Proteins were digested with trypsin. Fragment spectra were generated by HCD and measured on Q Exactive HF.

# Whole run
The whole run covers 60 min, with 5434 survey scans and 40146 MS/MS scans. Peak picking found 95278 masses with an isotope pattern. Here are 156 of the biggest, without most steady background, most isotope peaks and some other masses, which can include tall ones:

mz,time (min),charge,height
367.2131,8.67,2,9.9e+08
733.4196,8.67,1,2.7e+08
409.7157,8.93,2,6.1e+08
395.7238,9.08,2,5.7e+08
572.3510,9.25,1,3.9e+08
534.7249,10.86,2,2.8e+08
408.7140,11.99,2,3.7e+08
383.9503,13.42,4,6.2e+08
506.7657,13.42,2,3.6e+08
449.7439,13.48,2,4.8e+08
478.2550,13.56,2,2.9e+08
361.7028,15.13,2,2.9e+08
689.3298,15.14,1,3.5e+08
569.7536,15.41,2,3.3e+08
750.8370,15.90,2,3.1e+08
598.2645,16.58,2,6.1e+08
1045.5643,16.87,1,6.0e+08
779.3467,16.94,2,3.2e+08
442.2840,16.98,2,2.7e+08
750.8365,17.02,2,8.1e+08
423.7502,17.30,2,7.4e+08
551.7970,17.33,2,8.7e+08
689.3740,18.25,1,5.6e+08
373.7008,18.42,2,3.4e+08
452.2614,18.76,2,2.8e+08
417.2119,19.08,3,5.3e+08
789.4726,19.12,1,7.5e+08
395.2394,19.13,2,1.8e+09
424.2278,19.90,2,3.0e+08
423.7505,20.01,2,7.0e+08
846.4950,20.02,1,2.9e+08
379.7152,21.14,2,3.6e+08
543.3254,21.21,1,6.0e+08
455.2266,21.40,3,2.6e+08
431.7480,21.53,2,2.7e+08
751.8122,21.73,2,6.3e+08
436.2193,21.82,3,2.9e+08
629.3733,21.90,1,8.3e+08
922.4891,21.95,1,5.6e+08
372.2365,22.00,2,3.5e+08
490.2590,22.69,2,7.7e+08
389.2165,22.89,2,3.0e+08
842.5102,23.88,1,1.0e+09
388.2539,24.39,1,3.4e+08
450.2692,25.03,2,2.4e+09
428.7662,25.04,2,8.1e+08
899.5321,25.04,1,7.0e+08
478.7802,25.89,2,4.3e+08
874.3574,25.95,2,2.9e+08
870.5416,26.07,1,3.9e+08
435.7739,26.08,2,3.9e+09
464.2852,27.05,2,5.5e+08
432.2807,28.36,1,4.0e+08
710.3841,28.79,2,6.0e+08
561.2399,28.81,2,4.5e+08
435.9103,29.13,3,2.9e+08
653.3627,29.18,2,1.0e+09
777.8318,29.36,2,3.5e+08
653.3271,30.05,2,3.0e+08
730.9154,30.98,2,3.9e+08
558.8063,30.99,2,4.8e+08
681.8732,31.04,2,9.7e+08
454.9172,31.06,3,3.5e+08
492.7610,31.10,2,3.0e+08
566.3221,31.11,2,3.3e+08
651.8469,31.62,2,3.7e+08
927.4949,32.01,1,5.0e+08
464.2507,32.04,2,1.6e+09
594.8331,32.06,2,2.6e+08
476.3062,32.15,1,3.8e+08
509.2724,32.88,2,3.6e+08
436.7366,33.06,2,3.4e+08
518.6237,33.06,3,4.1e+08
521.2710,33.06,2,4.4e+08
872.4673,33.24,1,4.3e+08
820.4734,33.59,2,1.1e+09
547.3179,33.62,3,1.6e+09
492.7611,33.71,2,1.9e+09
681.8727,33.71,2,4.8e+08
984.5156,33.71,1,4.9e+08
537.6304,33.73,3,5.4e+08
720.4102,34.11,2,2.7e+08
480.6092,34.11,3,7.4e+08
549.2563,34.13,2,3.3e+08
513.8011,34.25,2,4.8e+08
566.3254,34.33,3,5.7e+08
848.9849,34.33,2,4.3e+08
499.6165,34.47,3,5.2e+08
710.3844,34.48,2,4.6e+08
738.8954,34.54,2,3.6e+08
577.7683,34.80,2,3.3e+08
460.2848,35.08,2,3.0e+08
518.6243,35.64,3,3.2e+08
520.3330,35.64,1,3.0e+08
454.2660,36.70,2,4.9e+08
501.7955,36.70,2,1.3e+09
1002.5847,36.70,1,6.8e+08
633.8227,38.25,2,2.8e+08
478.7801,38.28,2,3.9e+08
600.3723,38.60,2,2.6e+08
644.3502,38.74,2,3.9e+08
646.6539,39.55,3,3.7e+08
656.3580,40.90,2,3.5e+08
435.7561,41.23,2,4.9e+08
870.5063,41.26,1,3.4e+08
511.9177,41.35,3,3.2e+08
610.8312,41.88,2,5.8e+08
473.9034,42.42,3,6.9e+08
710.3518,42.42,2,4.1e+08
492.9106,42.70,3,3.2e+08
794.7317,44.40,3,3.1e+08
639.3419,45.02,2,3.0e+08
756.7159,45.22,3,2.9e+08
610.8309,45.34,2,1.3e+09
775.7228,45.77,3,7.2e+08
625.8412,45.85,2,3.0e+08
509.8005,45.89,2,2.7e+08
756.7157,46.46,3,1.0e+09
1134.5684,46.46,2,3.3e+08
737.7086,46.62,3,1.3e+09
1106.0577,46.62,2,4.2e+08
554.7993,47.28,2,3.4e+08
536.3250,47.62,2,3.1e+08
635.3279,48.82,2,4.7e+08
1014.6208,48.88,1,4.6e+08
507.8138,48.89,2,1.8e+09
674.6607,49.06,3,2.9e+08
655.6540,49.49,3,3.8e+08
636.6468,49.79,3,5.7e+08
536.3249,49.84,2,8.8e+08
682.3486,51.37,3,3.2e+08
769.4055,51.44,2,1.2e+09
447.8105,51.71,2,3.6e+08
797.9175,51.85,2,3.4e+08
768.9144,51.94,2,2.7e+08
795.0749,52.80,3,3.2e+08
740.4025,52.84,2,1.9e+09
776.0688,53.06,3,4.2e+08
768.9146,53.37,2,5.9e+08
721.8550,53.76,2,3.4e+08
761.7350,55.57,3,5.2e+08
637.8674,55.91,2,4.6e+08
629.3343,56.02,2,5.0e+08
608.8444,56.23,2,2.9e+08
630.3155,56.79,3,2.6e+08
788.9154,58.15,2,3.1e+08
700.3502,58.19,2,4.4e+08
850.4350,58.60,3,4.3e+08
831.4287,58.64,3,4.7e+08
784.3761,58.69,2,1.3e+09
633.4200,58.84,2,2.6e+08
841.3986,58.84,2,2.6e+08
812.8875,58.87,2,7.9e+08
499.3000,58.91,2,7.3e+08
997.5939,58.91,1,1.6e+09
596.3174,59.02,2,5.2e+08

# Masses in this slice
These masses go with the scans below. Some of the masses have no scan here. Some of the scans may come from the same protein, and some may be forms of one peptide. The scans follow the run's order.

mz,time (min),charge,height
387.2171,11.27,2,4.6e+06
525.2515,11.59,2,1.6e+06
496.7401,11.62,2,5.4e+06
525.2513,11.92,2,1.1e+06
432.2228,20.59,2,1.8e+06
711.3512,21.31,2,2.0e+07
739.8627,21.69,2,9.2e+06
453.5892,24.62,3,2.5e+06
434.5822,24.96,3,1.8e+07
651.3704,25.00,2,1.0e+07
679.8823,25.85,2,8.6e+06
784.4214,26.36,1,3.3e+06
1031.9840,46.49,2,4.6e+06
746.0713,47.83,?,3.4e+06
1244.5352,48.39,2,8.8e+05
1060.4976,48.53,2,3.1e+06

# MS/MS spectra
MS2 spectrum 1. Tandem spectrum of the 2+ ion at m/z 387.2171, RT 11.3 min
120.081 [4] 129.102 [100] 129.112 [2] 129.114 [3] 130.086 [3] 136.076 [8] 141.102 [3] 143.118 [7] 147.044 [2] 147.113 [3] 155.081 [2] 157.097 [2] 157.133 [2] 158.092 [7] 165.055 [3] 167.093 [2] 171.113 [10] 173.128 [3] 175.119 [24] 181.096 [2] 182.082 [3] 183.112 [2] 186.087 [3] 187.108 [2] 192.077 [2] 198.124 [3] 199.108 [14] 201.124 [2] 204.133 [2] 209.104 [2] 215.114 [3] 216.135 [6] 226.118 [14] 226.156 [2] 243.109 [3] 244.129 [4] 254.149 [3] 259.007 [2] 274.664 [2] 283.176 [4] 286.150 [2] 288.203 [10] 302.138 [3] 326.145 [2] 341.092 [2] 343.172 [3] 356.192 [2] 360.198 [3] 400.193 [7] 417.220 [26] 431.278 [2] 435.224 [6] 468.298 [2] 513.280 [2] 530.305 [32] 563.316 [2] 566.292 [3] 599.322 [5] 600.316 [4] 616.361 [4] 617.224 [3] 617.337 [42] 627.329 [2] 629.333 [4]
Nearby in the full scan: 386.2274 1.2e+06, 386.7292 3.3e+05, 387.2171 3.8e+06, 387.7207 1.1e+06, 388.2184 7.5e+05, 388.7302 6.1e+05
Fragment assignments:
175.119 → y1
360.198 → y3
417.220 → y4
530.305 → y5
617.337 → y6
157.097 → b1
244.129 → b2
158.092 → y1-NH3
286.150 → y2-NH3
343.172 → y3-NH3
400.193 → y4-NH3
513.280 → y5-NH3
600.316 → y6-NH3
226.118 → b2-H2O
129.102 → a1
216.135 → a2
143.118 → int(LG-CO)
171.113 → int(LG)
173.128 → int(SL-CO)
183.112 → int(SL-H2O)
186.087 → int(GQ)
201.124 → int(SL)
243.109 → int(GGQ)
356.192 → int(LGGQ)
129.114 → immonium R
Match: [Carbamidomethyl]-VSLGGQR
Confidence: 90%

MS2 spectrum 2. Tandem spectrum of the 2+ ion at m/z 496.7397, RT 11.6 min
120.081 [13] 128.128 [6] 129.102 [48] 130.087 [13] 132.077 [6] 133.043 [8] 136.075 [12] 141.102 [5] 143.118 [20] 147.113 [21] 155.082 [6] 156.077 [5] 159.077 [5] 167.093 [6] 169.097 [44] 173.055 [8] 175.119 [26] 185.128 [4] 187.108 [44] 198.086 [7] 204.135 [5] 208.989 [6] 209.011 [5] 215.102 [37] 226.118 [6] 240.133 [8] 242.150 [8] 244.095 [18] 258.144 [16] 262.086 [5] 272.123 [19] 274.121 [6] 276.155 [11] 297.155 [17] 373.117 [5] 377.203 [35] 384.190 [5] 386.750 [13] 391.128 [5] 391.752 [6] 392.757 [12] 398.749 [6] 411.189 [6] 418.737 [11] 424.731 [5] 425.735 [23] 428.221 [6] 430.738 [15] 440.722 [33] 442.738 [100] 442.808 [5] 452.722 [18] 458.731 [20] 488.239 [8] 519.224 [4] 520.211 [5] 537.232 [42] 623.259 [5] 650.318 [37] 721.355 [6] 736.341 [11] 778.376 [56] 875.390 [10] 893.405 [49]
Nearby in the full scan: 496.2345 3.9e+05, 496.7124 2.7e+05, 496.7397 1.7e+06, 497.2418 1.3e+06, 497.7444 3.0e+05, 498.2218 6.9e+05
Fragment assignments:
147.113 → y1
276.155 → y2
377.203 → y3
537.232 → y4
650.318 → y5
721.355 → y6
778.376 → y7
893.405 → y8
215.102 → b2
272.123 → b3
129.102 → y1-H2O
130.087 → y1-NH3
258.144 → y2-H2O
519.224 → y4-H2O
520.211 → y4-NH3
875.390 → y8-H2O
187.108 → a2
242.150 → int(GAL)
244.095 → int(DGA)
373.117 → int(C[Carbamidomethyl]TE-H2O)
391.128 → int(C[Carbamidomethyl]TE)
133.043 → immonium C(cam)
Match: VDGALC[Carbamidomethyl]TEK
Confidence: 99%

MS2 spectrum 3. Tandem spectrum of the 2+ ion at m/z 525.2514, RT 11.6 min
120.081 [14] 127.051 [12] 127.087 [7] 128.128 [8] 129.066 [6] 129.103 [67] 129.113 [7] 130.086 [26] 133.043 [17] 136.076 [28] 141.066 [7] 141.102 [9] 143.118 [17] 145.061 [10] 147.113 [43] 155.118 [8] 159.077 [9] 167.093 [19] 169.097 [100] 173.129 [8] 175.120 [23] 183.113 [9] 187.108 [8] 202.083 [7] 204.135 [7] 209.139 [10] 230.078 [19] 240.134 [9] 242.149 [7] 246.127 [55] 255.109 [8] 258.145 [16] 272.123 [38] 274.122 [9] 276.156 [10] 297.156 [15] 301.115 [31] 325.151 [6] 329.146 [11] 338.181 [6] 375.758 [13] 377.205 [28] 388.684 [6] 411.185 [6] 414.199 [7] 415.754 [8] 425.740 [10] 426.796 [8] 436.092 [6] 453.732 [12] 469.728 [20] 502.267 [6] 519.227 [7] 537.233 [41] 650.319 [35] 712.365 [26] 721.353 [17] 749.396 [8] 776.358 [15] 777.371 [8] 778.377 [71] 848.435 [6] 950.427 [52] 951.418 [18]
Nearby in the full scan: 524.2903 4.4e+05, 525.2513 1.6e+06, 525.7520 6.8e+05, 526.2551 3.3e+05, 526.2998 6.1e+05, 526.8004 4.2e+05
Compared with scan 2, this peptide measures about 57.02 Da heavier. Recurring here: that scan's y1, y2, y3, y4, y5, y6 and y7. Shifted by that mass: scan 2's b2 to 272.123, b3 to 329.146, y8 to 950.427.
Fragment assignments:
147.113 → y1
276.156 → y2
377.205 → y3
537.233 → y4
650.319 → y5
721.353 → y6
778.377 → y7
950.427 → y8
272.123 → b2
329.146 → b3
129.103 → y1-H2O
130.086 → y1-NH3
258.145 → y2-H2O
519.227 → y4-H2O
242.149 → int(GAL)
301.115 → int(D[Carbamidomethyl]GA)
414.199 → int(D[Carbamidomethyl]GAL)
133.043 → immonium C(cam)
Match: VD[Carbamidomethyl]GALC[Carbamidomethyl]TEK
Confidence: 90%

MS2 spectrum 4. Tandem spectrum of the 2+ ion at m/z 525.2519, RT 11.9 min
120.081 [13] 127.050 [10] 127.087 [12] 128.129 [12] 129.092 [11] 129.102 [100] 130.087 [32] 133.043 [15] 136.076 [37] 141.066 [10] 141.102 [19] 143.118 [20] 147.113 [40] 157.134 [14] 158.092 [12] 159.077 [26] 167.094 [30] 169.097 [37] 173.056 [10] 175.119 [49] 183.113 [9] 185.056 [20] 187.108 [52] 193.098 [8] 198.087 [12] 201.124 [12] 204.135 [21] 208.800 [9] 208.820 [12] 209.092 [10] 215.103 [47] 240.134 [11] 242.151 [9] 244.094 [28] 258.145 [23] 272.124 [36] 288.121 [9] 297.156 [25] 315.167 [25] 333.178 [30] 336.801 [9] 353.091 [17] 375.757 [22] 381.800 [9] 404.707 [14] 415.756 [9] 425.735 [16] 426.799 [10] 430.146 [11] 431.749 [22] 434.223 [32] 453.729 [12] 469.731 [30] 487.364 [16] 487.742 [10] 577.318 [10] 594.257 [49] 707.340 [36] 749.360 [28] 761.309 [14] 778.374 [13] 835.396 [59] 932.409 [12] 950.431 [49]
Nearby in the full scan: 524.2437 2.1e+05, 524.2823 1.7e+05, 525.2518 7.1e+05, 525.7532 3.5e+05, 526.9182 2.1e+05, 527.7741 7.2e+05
Compared with scan 2, the neutral mass is about 57.02 Da heavier. Recurring here: scan 2's b2, b3 and y1. Moved by the same mass: scan 2's y2 to 333.178, y3 to 434.223, y4 to 594.257, y5 to 707.340, y6 to 778.374.
Fragment assignments:
147.113 → y1
333.178 → y2
434.223 → y3
594.257 → y4
707.340 → y5
778.374 → y6
835.396 → y7
950.431 → y8
215.103 → b2
272.124 → b3
129.102 → y1-H2O
130.087 → y1-NH3
315.167 → y2-H2O
932.409 → y8-H2O
187.108 → a2
242.151 → int(GAL)
244.094 → int(DGA)
133.043 → immonium C(cam)
Match: VDGALC[Carbamidomethyl]TE[Carbamidomethyl]K
Confidence: 75%

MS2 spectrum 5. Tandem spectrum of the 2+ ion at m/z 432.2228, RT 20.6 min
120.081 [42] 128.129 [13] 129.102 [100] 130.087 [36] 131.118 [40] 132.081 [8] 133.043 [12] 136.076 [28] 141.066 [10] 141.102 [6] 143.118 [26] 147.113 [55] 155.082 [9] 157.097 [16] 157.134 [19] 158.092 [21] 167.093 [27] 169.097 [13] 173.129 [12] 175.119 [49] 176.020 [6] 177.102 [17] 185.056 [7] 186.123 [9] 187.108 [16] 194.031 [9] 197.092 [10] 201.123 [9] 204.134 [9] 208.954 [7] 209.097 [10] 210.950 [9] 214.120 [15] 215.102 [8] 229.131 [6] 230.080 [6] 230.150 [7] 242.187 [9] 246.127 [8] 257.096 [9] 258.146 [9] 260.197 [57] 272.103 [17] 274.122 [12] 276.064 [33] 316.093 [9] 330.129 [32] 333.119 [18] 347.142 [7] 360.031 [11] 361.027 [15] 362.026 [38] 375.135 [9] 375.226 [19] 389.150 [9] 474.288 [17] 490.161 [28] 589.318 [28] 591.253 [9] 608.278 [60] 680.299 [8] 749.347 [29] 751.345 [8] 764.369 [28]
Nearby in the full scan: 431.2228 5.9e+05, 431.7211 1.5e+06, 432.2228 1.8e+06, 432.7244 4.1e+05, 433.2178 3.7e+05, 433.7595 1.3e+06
Fragment assignments:
147.113 → y1
260.197 → y2
375.226 → y3
474.288 → y4
589.318 → y5
749.347 → y6
274.122 → b2
389.150 → b3
129.102 → y1-H2O
130.087 → y1-NH3
242.187 → y2-H2O
246.127 → a2
330.129 → int(DVD)
375.135 → int(C[Carbamidomethyl]DV)
490.161 → int(C[Carbamidomethyl]DVD)
133.043 → immonium C(cam)
Match: LC[Carbamidomethyl]DVDLK with an M+1 precursor
Confidence: 99%

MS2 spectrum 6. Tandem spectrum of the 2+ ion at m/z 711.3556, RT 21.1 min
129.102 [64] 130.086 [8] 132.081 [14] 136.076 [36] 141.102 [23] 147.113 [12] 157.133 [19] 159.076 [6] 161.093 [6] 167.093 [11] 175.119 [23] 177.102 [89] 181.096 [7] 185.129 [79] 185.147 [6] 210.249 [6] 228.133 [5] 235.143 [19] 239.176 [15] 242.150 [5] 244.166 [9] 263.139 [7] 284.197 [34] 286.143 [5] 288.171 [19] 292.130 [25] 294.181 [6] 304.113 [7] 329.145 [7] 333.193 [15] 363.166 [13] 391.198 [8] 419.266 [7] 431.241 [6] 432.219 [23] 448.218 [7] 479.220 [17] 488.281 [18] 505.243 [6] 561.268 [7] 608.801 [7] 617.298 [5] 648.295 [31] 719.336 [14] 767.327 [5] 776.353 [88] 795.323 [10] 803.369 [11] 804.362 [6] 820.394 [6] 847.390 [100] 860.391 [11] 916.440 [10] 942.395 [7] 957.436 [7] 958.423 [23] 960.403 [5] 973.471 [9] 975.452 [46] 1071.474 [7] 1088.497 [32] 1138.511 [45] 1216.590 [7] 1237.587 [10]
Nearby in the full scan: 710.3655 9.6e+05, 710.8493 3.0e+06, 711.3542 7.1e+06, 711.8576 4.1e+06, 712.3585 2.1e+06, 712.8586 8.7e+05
Fragment assignments:
175.119 → y1
432.219 → y4
561.268 → y5
648.295 → y6
719.336 → y7
776.353 → y8
847.390 → y9
975.452 → y10
1138.511 → y11
1237.587 → y12
185.129 → b2
284.197 → b3
957.436 → y10-H2O
958.423 → y10-NH3
479.220 → y10-H2O^2+
973.471 → b10-NH3
157.133 → a2
159.076 → int(AS)
235.143 → int(VY-CO)
263.139 → int(VY)
292.130 → int(YQ)
363.166 → int(YQA)
391.198 → int(VYQ)
136.076 → immonium Y
Match: LAVYQAGASEGAER
Confidence: 99%

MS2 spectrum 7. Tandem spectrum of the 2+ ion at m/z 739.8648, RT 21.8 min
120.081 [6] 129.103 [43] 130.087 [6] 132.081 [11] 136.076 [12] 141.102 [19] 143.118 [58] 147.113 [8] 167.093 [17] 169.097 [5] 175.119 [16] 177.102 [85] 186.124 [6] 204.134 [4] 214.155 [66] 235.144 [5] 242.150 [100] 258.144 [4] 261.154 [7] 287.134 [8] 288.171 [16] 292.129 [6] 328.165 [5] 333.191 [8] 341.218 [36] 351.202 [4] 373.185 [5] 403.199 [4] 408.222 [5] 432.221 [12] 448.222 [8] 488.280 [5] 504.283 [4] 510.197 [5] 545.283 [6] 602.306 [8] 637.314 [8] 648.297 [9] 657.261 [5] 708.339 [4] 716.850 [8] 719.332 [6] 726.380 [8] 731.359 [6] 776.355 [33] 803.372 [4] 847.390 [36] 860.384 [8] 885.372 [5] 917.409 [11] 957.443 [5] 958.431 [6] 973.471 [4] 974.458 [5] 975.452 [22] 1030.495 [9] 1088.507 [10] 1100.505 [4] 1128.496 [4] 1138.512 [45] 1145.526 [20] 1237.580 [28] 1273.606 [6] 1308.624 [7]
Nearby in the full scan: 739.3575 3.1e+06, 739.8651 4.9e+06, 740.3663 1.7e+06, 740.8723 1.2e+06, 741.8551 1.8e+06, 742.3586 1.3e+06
Relative to scan 6, the neutral mass is about 57.02 Da heavier. The peaks in common include scan 6's y4, y6, y7, y8, y9, y10, y11 and y12. Shifted by that mass: that scan's b2 to 242.150, b3 to 341.218.
Fragment assignments:
175.119 → y1
432.221 → y4
648.297 → y6
719.332 → y7
776.355 → y8
847.390 → y9
975.452 → y10
1138.512 → y11
1237.580 → y12
1308.624 → y13
242.150 → b2
341.218 → b3
504.283 → b4
287.134 → y2-NH3
957.443 → y10-H2O
958.431 → y10-NH3
1030.495 → b10-NH3
143.118 → a1
214.155 → a2
731.359 → precursor-NH3^2+
292.129 → int(YQ)
328.165 → int(QAGA)
136.076 → immonium Y
Match: [Carbamidomethyl]-LAVYQAGASEGAER
Confidence: 85%

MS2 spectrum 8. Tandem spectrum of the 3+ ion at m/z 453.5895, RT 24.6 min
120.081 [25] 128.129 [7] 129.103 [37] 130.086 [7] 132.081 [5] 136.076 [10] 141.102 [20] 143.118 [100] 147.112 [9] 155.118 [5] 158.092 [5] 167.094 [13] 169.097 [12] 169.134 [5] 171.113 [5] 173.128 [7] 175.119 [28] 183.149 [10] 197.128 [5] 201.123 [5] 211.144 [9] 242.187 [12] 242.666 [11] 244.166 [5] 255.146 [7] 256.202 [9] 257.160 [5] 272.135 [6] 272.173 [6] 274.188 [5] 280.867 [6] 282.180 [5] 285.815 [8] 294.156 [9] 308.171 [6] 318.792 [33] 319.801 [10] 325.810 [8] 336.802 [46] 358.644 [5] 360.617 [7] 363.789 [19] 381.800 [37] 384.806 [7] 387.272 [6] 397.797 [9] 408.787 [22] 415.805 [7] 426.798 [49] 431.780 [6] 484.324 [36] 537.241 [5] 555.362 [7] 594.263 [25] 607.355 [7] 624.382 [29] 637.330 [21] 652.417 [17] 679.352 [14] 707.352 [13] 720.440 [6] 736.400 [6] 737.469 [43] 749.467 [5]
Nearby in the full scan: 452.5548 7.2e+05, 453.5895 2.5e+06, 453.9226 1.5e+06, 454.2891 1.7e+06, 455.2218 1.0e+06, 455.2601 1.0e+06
Fragment assignments:
175.119 → y1
274.188 → y2
387.272 → y3
484.324 → y4
242.666 → y4^2+
555.362 → y5
652.417 → y6
294.156 → b2
537.241 → b4
594.263 → b5
707.352 → b6
158.092 → y1-NH3
257.160 → y2-NH3
679.352 → a6
Match: VH[Carbamidomethyl]NEGLPAPIVR
Confidence: 40%
Runners-up: [Carbamidomethyl]-VHNEGLPAPIVR (35%)

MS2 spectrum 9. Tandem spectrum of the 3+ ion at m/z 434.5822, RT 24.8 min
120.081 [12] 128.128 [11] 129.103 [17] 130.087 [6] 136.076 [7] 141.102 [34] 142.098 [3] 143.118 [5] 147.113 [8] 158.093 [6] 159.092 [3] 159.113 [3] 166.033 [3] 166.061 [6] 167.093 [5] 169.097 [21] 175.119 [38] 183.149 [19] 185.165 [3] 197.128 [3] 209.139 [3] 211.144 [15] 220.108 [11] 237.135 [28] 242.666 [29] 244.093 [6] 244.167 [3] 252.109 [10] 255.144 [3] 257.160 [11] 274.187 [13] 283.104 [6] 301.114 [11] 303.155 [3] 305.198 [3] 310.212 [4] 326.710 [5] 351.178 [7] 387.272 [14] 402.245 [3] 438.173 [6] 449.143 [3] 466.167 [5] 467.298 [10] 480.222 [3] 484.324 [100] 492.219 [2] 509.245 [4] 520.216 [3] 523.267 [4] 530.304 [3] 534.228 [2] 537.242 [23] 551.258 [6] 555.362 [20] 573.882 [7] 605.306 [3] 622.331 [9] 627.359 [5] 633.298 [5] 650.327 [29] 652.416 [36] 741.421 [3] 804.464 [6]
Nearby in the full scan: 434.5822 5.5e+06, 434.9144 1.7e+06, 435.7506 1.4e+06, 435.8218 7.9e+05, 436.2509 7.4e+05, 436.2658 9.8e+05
Fragment assignments:
175.119 → y1
274.187 → y2
387.272 → y3
484.324 → y4
242.666 → y4^2+
555.362 → y5
652.416 → y6
326.710 → y6^2+
237.135 → b2
351.178 → b3
480.222 → b4
537.242 → b5
650.327 → b6
158.093 → y1-NH3
257.160 → y2-NH3
467.298 → y4-NH3
520.216 → b5-NH3
633.298 → b6-NH3
209.139 → a2
509.245 → a5
622.331 → a6
141.102 → int(PA-CO)
169.097 → int(PA)
183.149 → int(LP-CO)
211.144 → int(LP)
244.093 → int(NE)
252.109 → int(HN)
283.104 → int(NEG-H2O)
301.114 → int(NEG)
310.212 → int(PIV)
438.173 → int(HNEG)
Match: VHNEGLPAPIVR
Confidence: 99%

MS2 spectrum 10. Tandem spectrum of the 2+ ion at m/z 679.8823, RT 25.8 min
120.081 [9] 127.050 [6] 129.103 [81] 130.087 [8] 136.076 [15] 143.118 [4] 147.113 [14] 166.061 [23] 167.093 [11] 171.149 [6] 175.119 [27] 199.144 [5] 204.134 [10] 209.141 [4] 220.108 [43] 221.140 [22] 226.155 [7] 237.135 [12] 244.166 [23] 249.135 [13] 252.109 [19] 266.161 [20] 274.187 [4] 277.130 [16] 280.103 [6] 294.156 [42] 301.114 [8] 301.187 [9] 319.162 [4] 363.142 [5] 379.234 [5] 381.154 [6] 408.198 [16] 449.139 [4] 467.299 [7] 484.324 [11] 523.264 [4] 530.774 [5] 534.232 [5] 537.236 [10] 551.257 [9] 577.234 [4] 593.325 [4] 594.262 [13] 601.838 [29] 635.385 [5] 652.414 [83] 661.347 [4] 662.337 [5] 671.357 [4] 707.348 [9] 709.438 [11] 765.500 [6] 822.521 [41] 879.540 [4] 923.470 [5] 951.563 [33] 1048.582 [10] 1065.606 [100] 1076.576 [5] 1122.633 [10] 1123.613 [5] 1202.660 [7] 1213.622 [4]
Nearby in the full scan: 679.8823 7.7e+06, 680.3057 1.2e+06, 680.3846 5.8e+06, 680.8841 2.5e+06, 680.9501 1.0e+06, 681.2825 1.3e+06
Relative to scan 9, the neutral mass is about 57.03 Da heavier. Recurring here: scan 9's y1, y2, y4 and y6. Moved by the same mass: that scan's b2 to 294.156, b3 to 408.198, b4 to 537.236, b5 to 594.262, b6 to 707.348.
Fragment assignments:
175.119 → y1
274.187 → y2
484.324 → y4
652.414 → y6
765.500 → y7
822.521 → y8
951.563 → y9
1065.606 → y10
1202.660 → y11
601.838 → y11^2+
294.156 → b2
408.198 → b3
537.236 → b4
594.262 → b5
707.348 → b6
467.299 → y4-NH3
635.385 → y6-NH3
1048.582 → y10-NH3
593.325 → y11-NH3^2+
577.234 → b5-NH3
129.103 → a1
266.161 → a2
252.109 → int(HN)
301.114 → int(NEG)
363.142 → int(HNE-H2O)
379.234 → int(LPAP)
381.154 → int(HNE)
Match: [Carbamidomethyl]-VHNEGLPAPIVR
Confidence: 80%

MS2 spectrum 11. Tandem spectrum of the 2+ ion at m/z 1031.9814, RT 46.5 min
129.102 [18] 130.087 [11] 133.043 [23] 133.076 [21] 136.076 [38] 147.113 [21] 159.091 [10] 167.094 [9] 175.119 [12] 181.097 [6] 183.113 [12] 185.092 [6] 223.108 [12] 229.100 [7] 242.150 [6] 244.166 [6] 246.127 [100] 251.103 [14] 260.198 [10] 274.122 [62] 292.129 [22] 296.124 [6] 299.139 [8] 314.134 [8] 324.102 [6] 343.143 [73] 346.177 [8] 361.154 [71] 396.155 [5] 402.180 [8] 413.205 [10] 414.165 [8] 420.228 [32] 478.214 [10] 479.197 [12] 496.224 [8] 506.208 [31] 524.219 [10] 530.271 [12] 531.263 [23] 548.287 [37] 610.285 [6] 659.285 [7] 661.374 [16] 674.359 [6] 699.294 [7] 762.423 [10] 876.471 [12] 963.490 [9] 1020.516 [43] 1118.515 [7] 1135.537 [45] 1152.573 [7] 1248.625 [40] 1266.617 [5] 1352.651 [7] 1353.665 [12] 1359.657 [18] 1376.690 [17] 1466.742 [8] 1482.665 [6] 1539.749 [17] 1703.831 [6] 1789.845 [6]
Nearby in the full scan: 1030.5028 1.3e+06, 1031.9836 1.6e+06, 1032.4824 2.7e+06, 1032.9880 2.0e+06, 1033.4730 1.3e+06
Fragment assignments:
147.113 → y1
260.198 → y2
420.228 → y3
548.287 → y4
661.374 → y5
762.423 → y6
876.471 → y7
963.490 → y8
1020.516 → y9
1135.537 → y10
1248.625 → y11
1376.690 → y12
1539.749 → y13
1789.845 → y15
274.122 → b2
361.154 → b3
524.219 → b4
129.102 → y1-H2O
130.087 → y1-NH3
531.263 → y4-NH3
1118.515 → y10-NH3
1359.657 → y12-NH3
343.143 → b3-H2O
506.208 → b4-H2O
133.043 → a1
246.127 → a2
496.224 → a4
223.108 → int(SY-CO)
242.150 → int(QL)
251.103 → int(SY)
292.129 → int(YQ)
396.155 → int(SYY-H2O)
402.180 → int(IQC[Carbamidomethyl])
414.165 → int(SYY)
136.076 → immonium Y
Match: C[Carbamidomethyl]LSYYQLDGSNTIQC[Carbamidomethyl]IK
Confidence: 99%

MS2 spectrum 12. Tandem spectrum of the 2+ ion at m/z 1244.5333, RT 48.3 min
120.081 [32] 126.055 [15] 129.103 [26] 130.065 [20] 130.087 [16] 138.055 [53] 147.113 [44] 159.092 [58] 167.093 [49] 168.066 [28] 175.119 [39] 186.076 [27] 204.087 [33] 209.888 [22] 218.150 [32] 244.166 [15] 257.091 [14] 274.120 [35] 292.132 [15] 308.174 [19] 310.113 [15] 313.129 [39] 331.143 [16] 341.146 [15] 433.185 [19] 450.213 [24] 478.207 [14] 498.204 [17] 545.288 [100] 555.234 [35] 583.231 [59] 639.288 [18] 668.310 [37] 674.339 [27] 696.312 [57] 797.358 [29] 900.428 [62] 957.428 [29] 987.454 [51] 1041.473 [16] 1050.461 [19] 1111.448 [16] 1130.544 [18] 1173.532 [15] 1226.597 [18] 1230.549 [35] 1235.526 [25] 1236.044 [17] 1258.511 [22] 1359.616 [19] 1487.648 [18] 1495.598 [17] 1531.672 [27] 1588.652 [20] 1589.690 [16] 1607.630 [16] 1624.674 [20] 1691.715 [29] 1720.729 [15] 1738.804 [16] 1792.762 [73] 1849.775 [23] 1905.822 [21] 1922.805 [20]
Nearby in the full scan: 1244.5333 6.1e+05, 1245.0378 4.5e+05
Fragment assignments:
175.119 → y1
545.288 → y4
674.339 → y5
900.428 → y7
987.454 → y8
1173.532 → y9
1230.549 → y10
1359.616 → y11
1531.672 → y13
1691.715 → y14
1792.762 → y15
1905.822 → y16
1050.461 → y17^2+
274.120 → b2
583.231 → b4
696.312 → b5
797.358 → b6
1258.511 → b10
1588.652 → b13
1041.473 → y17-H2O^2+
1111.448 → b9-H2O
555.234 → a4
668.310 → a5
1235.526 → precursor-H2O^2+
1236.044 → precursor-NH3^2+
308.174 → int(H[Carbamidomethyl]L)
310.113 → int(DH[Carbamidomethyl])
313.129 → int(GWS-H2O)
331.143 → int(GWS)
159.092 → immonium W
Match: SWDH[Carbamidomethyl]LTC[Carbamidomethyl]TAEGWSPEEPC[Carbamidomethyl]LR
Confidence: 50%
Runners-up: [Carbamidomethyl]-SWDHLTC[Carbamidomethyl]TAEGWSPEEPC[Carbamidomethyl]LR (20%); SWD[Carbamidomethyl]HLTC[Carbamidomethyl]TAEGWSPEEPC[Carbamidomethyl]LR (5%)

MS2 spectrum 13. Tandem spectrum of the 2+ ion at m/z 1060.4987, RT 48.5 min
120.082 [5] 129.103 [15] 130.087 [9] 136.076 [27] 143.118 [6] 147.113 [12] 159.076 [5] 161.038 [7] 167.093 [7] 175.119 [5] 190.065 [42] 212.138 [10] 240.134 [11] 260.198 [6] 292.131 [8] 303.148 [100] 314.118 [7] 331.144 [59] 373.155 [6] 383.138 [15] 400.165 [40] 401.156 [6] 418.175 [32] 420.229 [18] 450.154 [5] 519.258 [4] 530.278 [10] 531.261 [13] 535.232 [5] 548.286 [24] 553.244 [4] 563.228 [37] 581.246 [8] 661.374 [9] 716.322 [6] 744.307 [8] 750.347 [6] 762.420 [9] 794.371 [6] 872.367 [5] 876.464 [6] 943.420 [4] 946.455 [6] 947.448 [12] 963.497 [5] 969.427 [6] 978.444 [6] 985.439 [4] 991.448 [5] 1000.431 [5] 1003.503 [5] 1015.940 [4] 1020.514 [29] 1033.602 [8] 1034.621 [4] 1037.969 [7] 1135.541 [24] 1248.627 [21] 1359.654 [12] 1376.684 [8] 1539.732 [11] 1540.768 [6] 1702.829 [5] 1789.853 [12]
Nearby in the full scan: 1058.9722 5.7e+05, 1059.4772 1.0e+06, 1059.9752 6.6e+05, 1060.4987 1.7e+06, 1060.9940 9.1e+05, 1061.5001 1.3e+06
Against scan 11, this peptide measures about 57.03 Da heavier. Shared peaks include that scan's y7, y8, y9, y10, y11, y12, y13 and y15. Moved by the same mass: that scan's b4 to 581.246.
Fragment assignments:
147.113 → y1
260.198 → y2
420.229 → y3
548.286 → y4
661.374 → y5
762.420 → y6
876.464 → y7
963.497 → y8
1020.514 → y9
1135.541 → y10
1248.627 → y11
1376.684 → y12
1539.732 → y13
1702.829 → y14
1789.853 → y15
331.144 → b2
418.175 → b3
581.246 → b4
744.307 → b5
872.367 → b6
985.439 → b7
129.103 → y1-H2O
130.087 → y1-NH3
530.278 → y4-H2O
531.261 → y4-NH3
946.455 → y8-NH3
1003.503 → y9-NH3
1359.654 → y12-NH3
400.165 → b3-H2O
563.228 → b4-H2O
190.065 → a1
303.148 → a2
553.244 → a4
292.131 → int(YQ)
136.076 → immonium Y
Match: [Carbamidomethyl]-C[Carbamidomethyl]LSYYQLDGSNTIQC[Carbamidomethyl]IK
Confidence: 65%

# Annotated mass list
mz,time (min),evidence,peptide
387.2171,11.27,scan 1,[Carbamidomethyl]-VSLGGQR
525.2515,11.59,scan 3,VD[Carbamidomethyl]GALC[Carbamidomethyl]TEK
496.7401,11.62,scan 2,VDGALC[Carbamidomethyl]TEK
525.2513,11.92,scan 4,VDGALC[Carbamidomethyl]TE[Carbamidomethyl]K (uncertain)
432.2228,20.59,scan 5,LC[Carbamidomethyl]DVDLK with an M+1 precursor
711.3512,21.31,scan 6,LAVYQAGASEGAER
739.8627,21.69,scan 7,[Carbamidomethyl]-LAVYQAGASEGAER
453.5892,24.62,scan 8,VH[Carbamidomethyl]NEGLPAPIVR (only a guess)
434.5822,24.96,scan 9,VHNEGLPAPIVR
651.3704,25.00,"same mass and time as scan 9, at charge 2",VHNEGLPAPIVR
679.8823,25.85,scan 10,[Carbamidomethyl]-VHNEGLPAPIVR (uncertain)
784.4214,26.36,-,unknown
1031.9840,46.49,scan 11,C[Carbamidomethyl]LSYYQLDGSNTIQC[Carbamidomethyl]IK
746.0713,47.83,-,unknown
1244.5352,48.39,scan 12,SWDH[Carbamidomethyl]LTC[Carbamidomethyl]TAEGWSPEEPC[Carbamidomethyl]LR (only a guess)
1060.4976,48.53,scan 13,[Carbamidomethyl]-C[Carbamidomethyl]LSYYQLDGSNTIQC[Carbamidomethyl]IK (uncertain)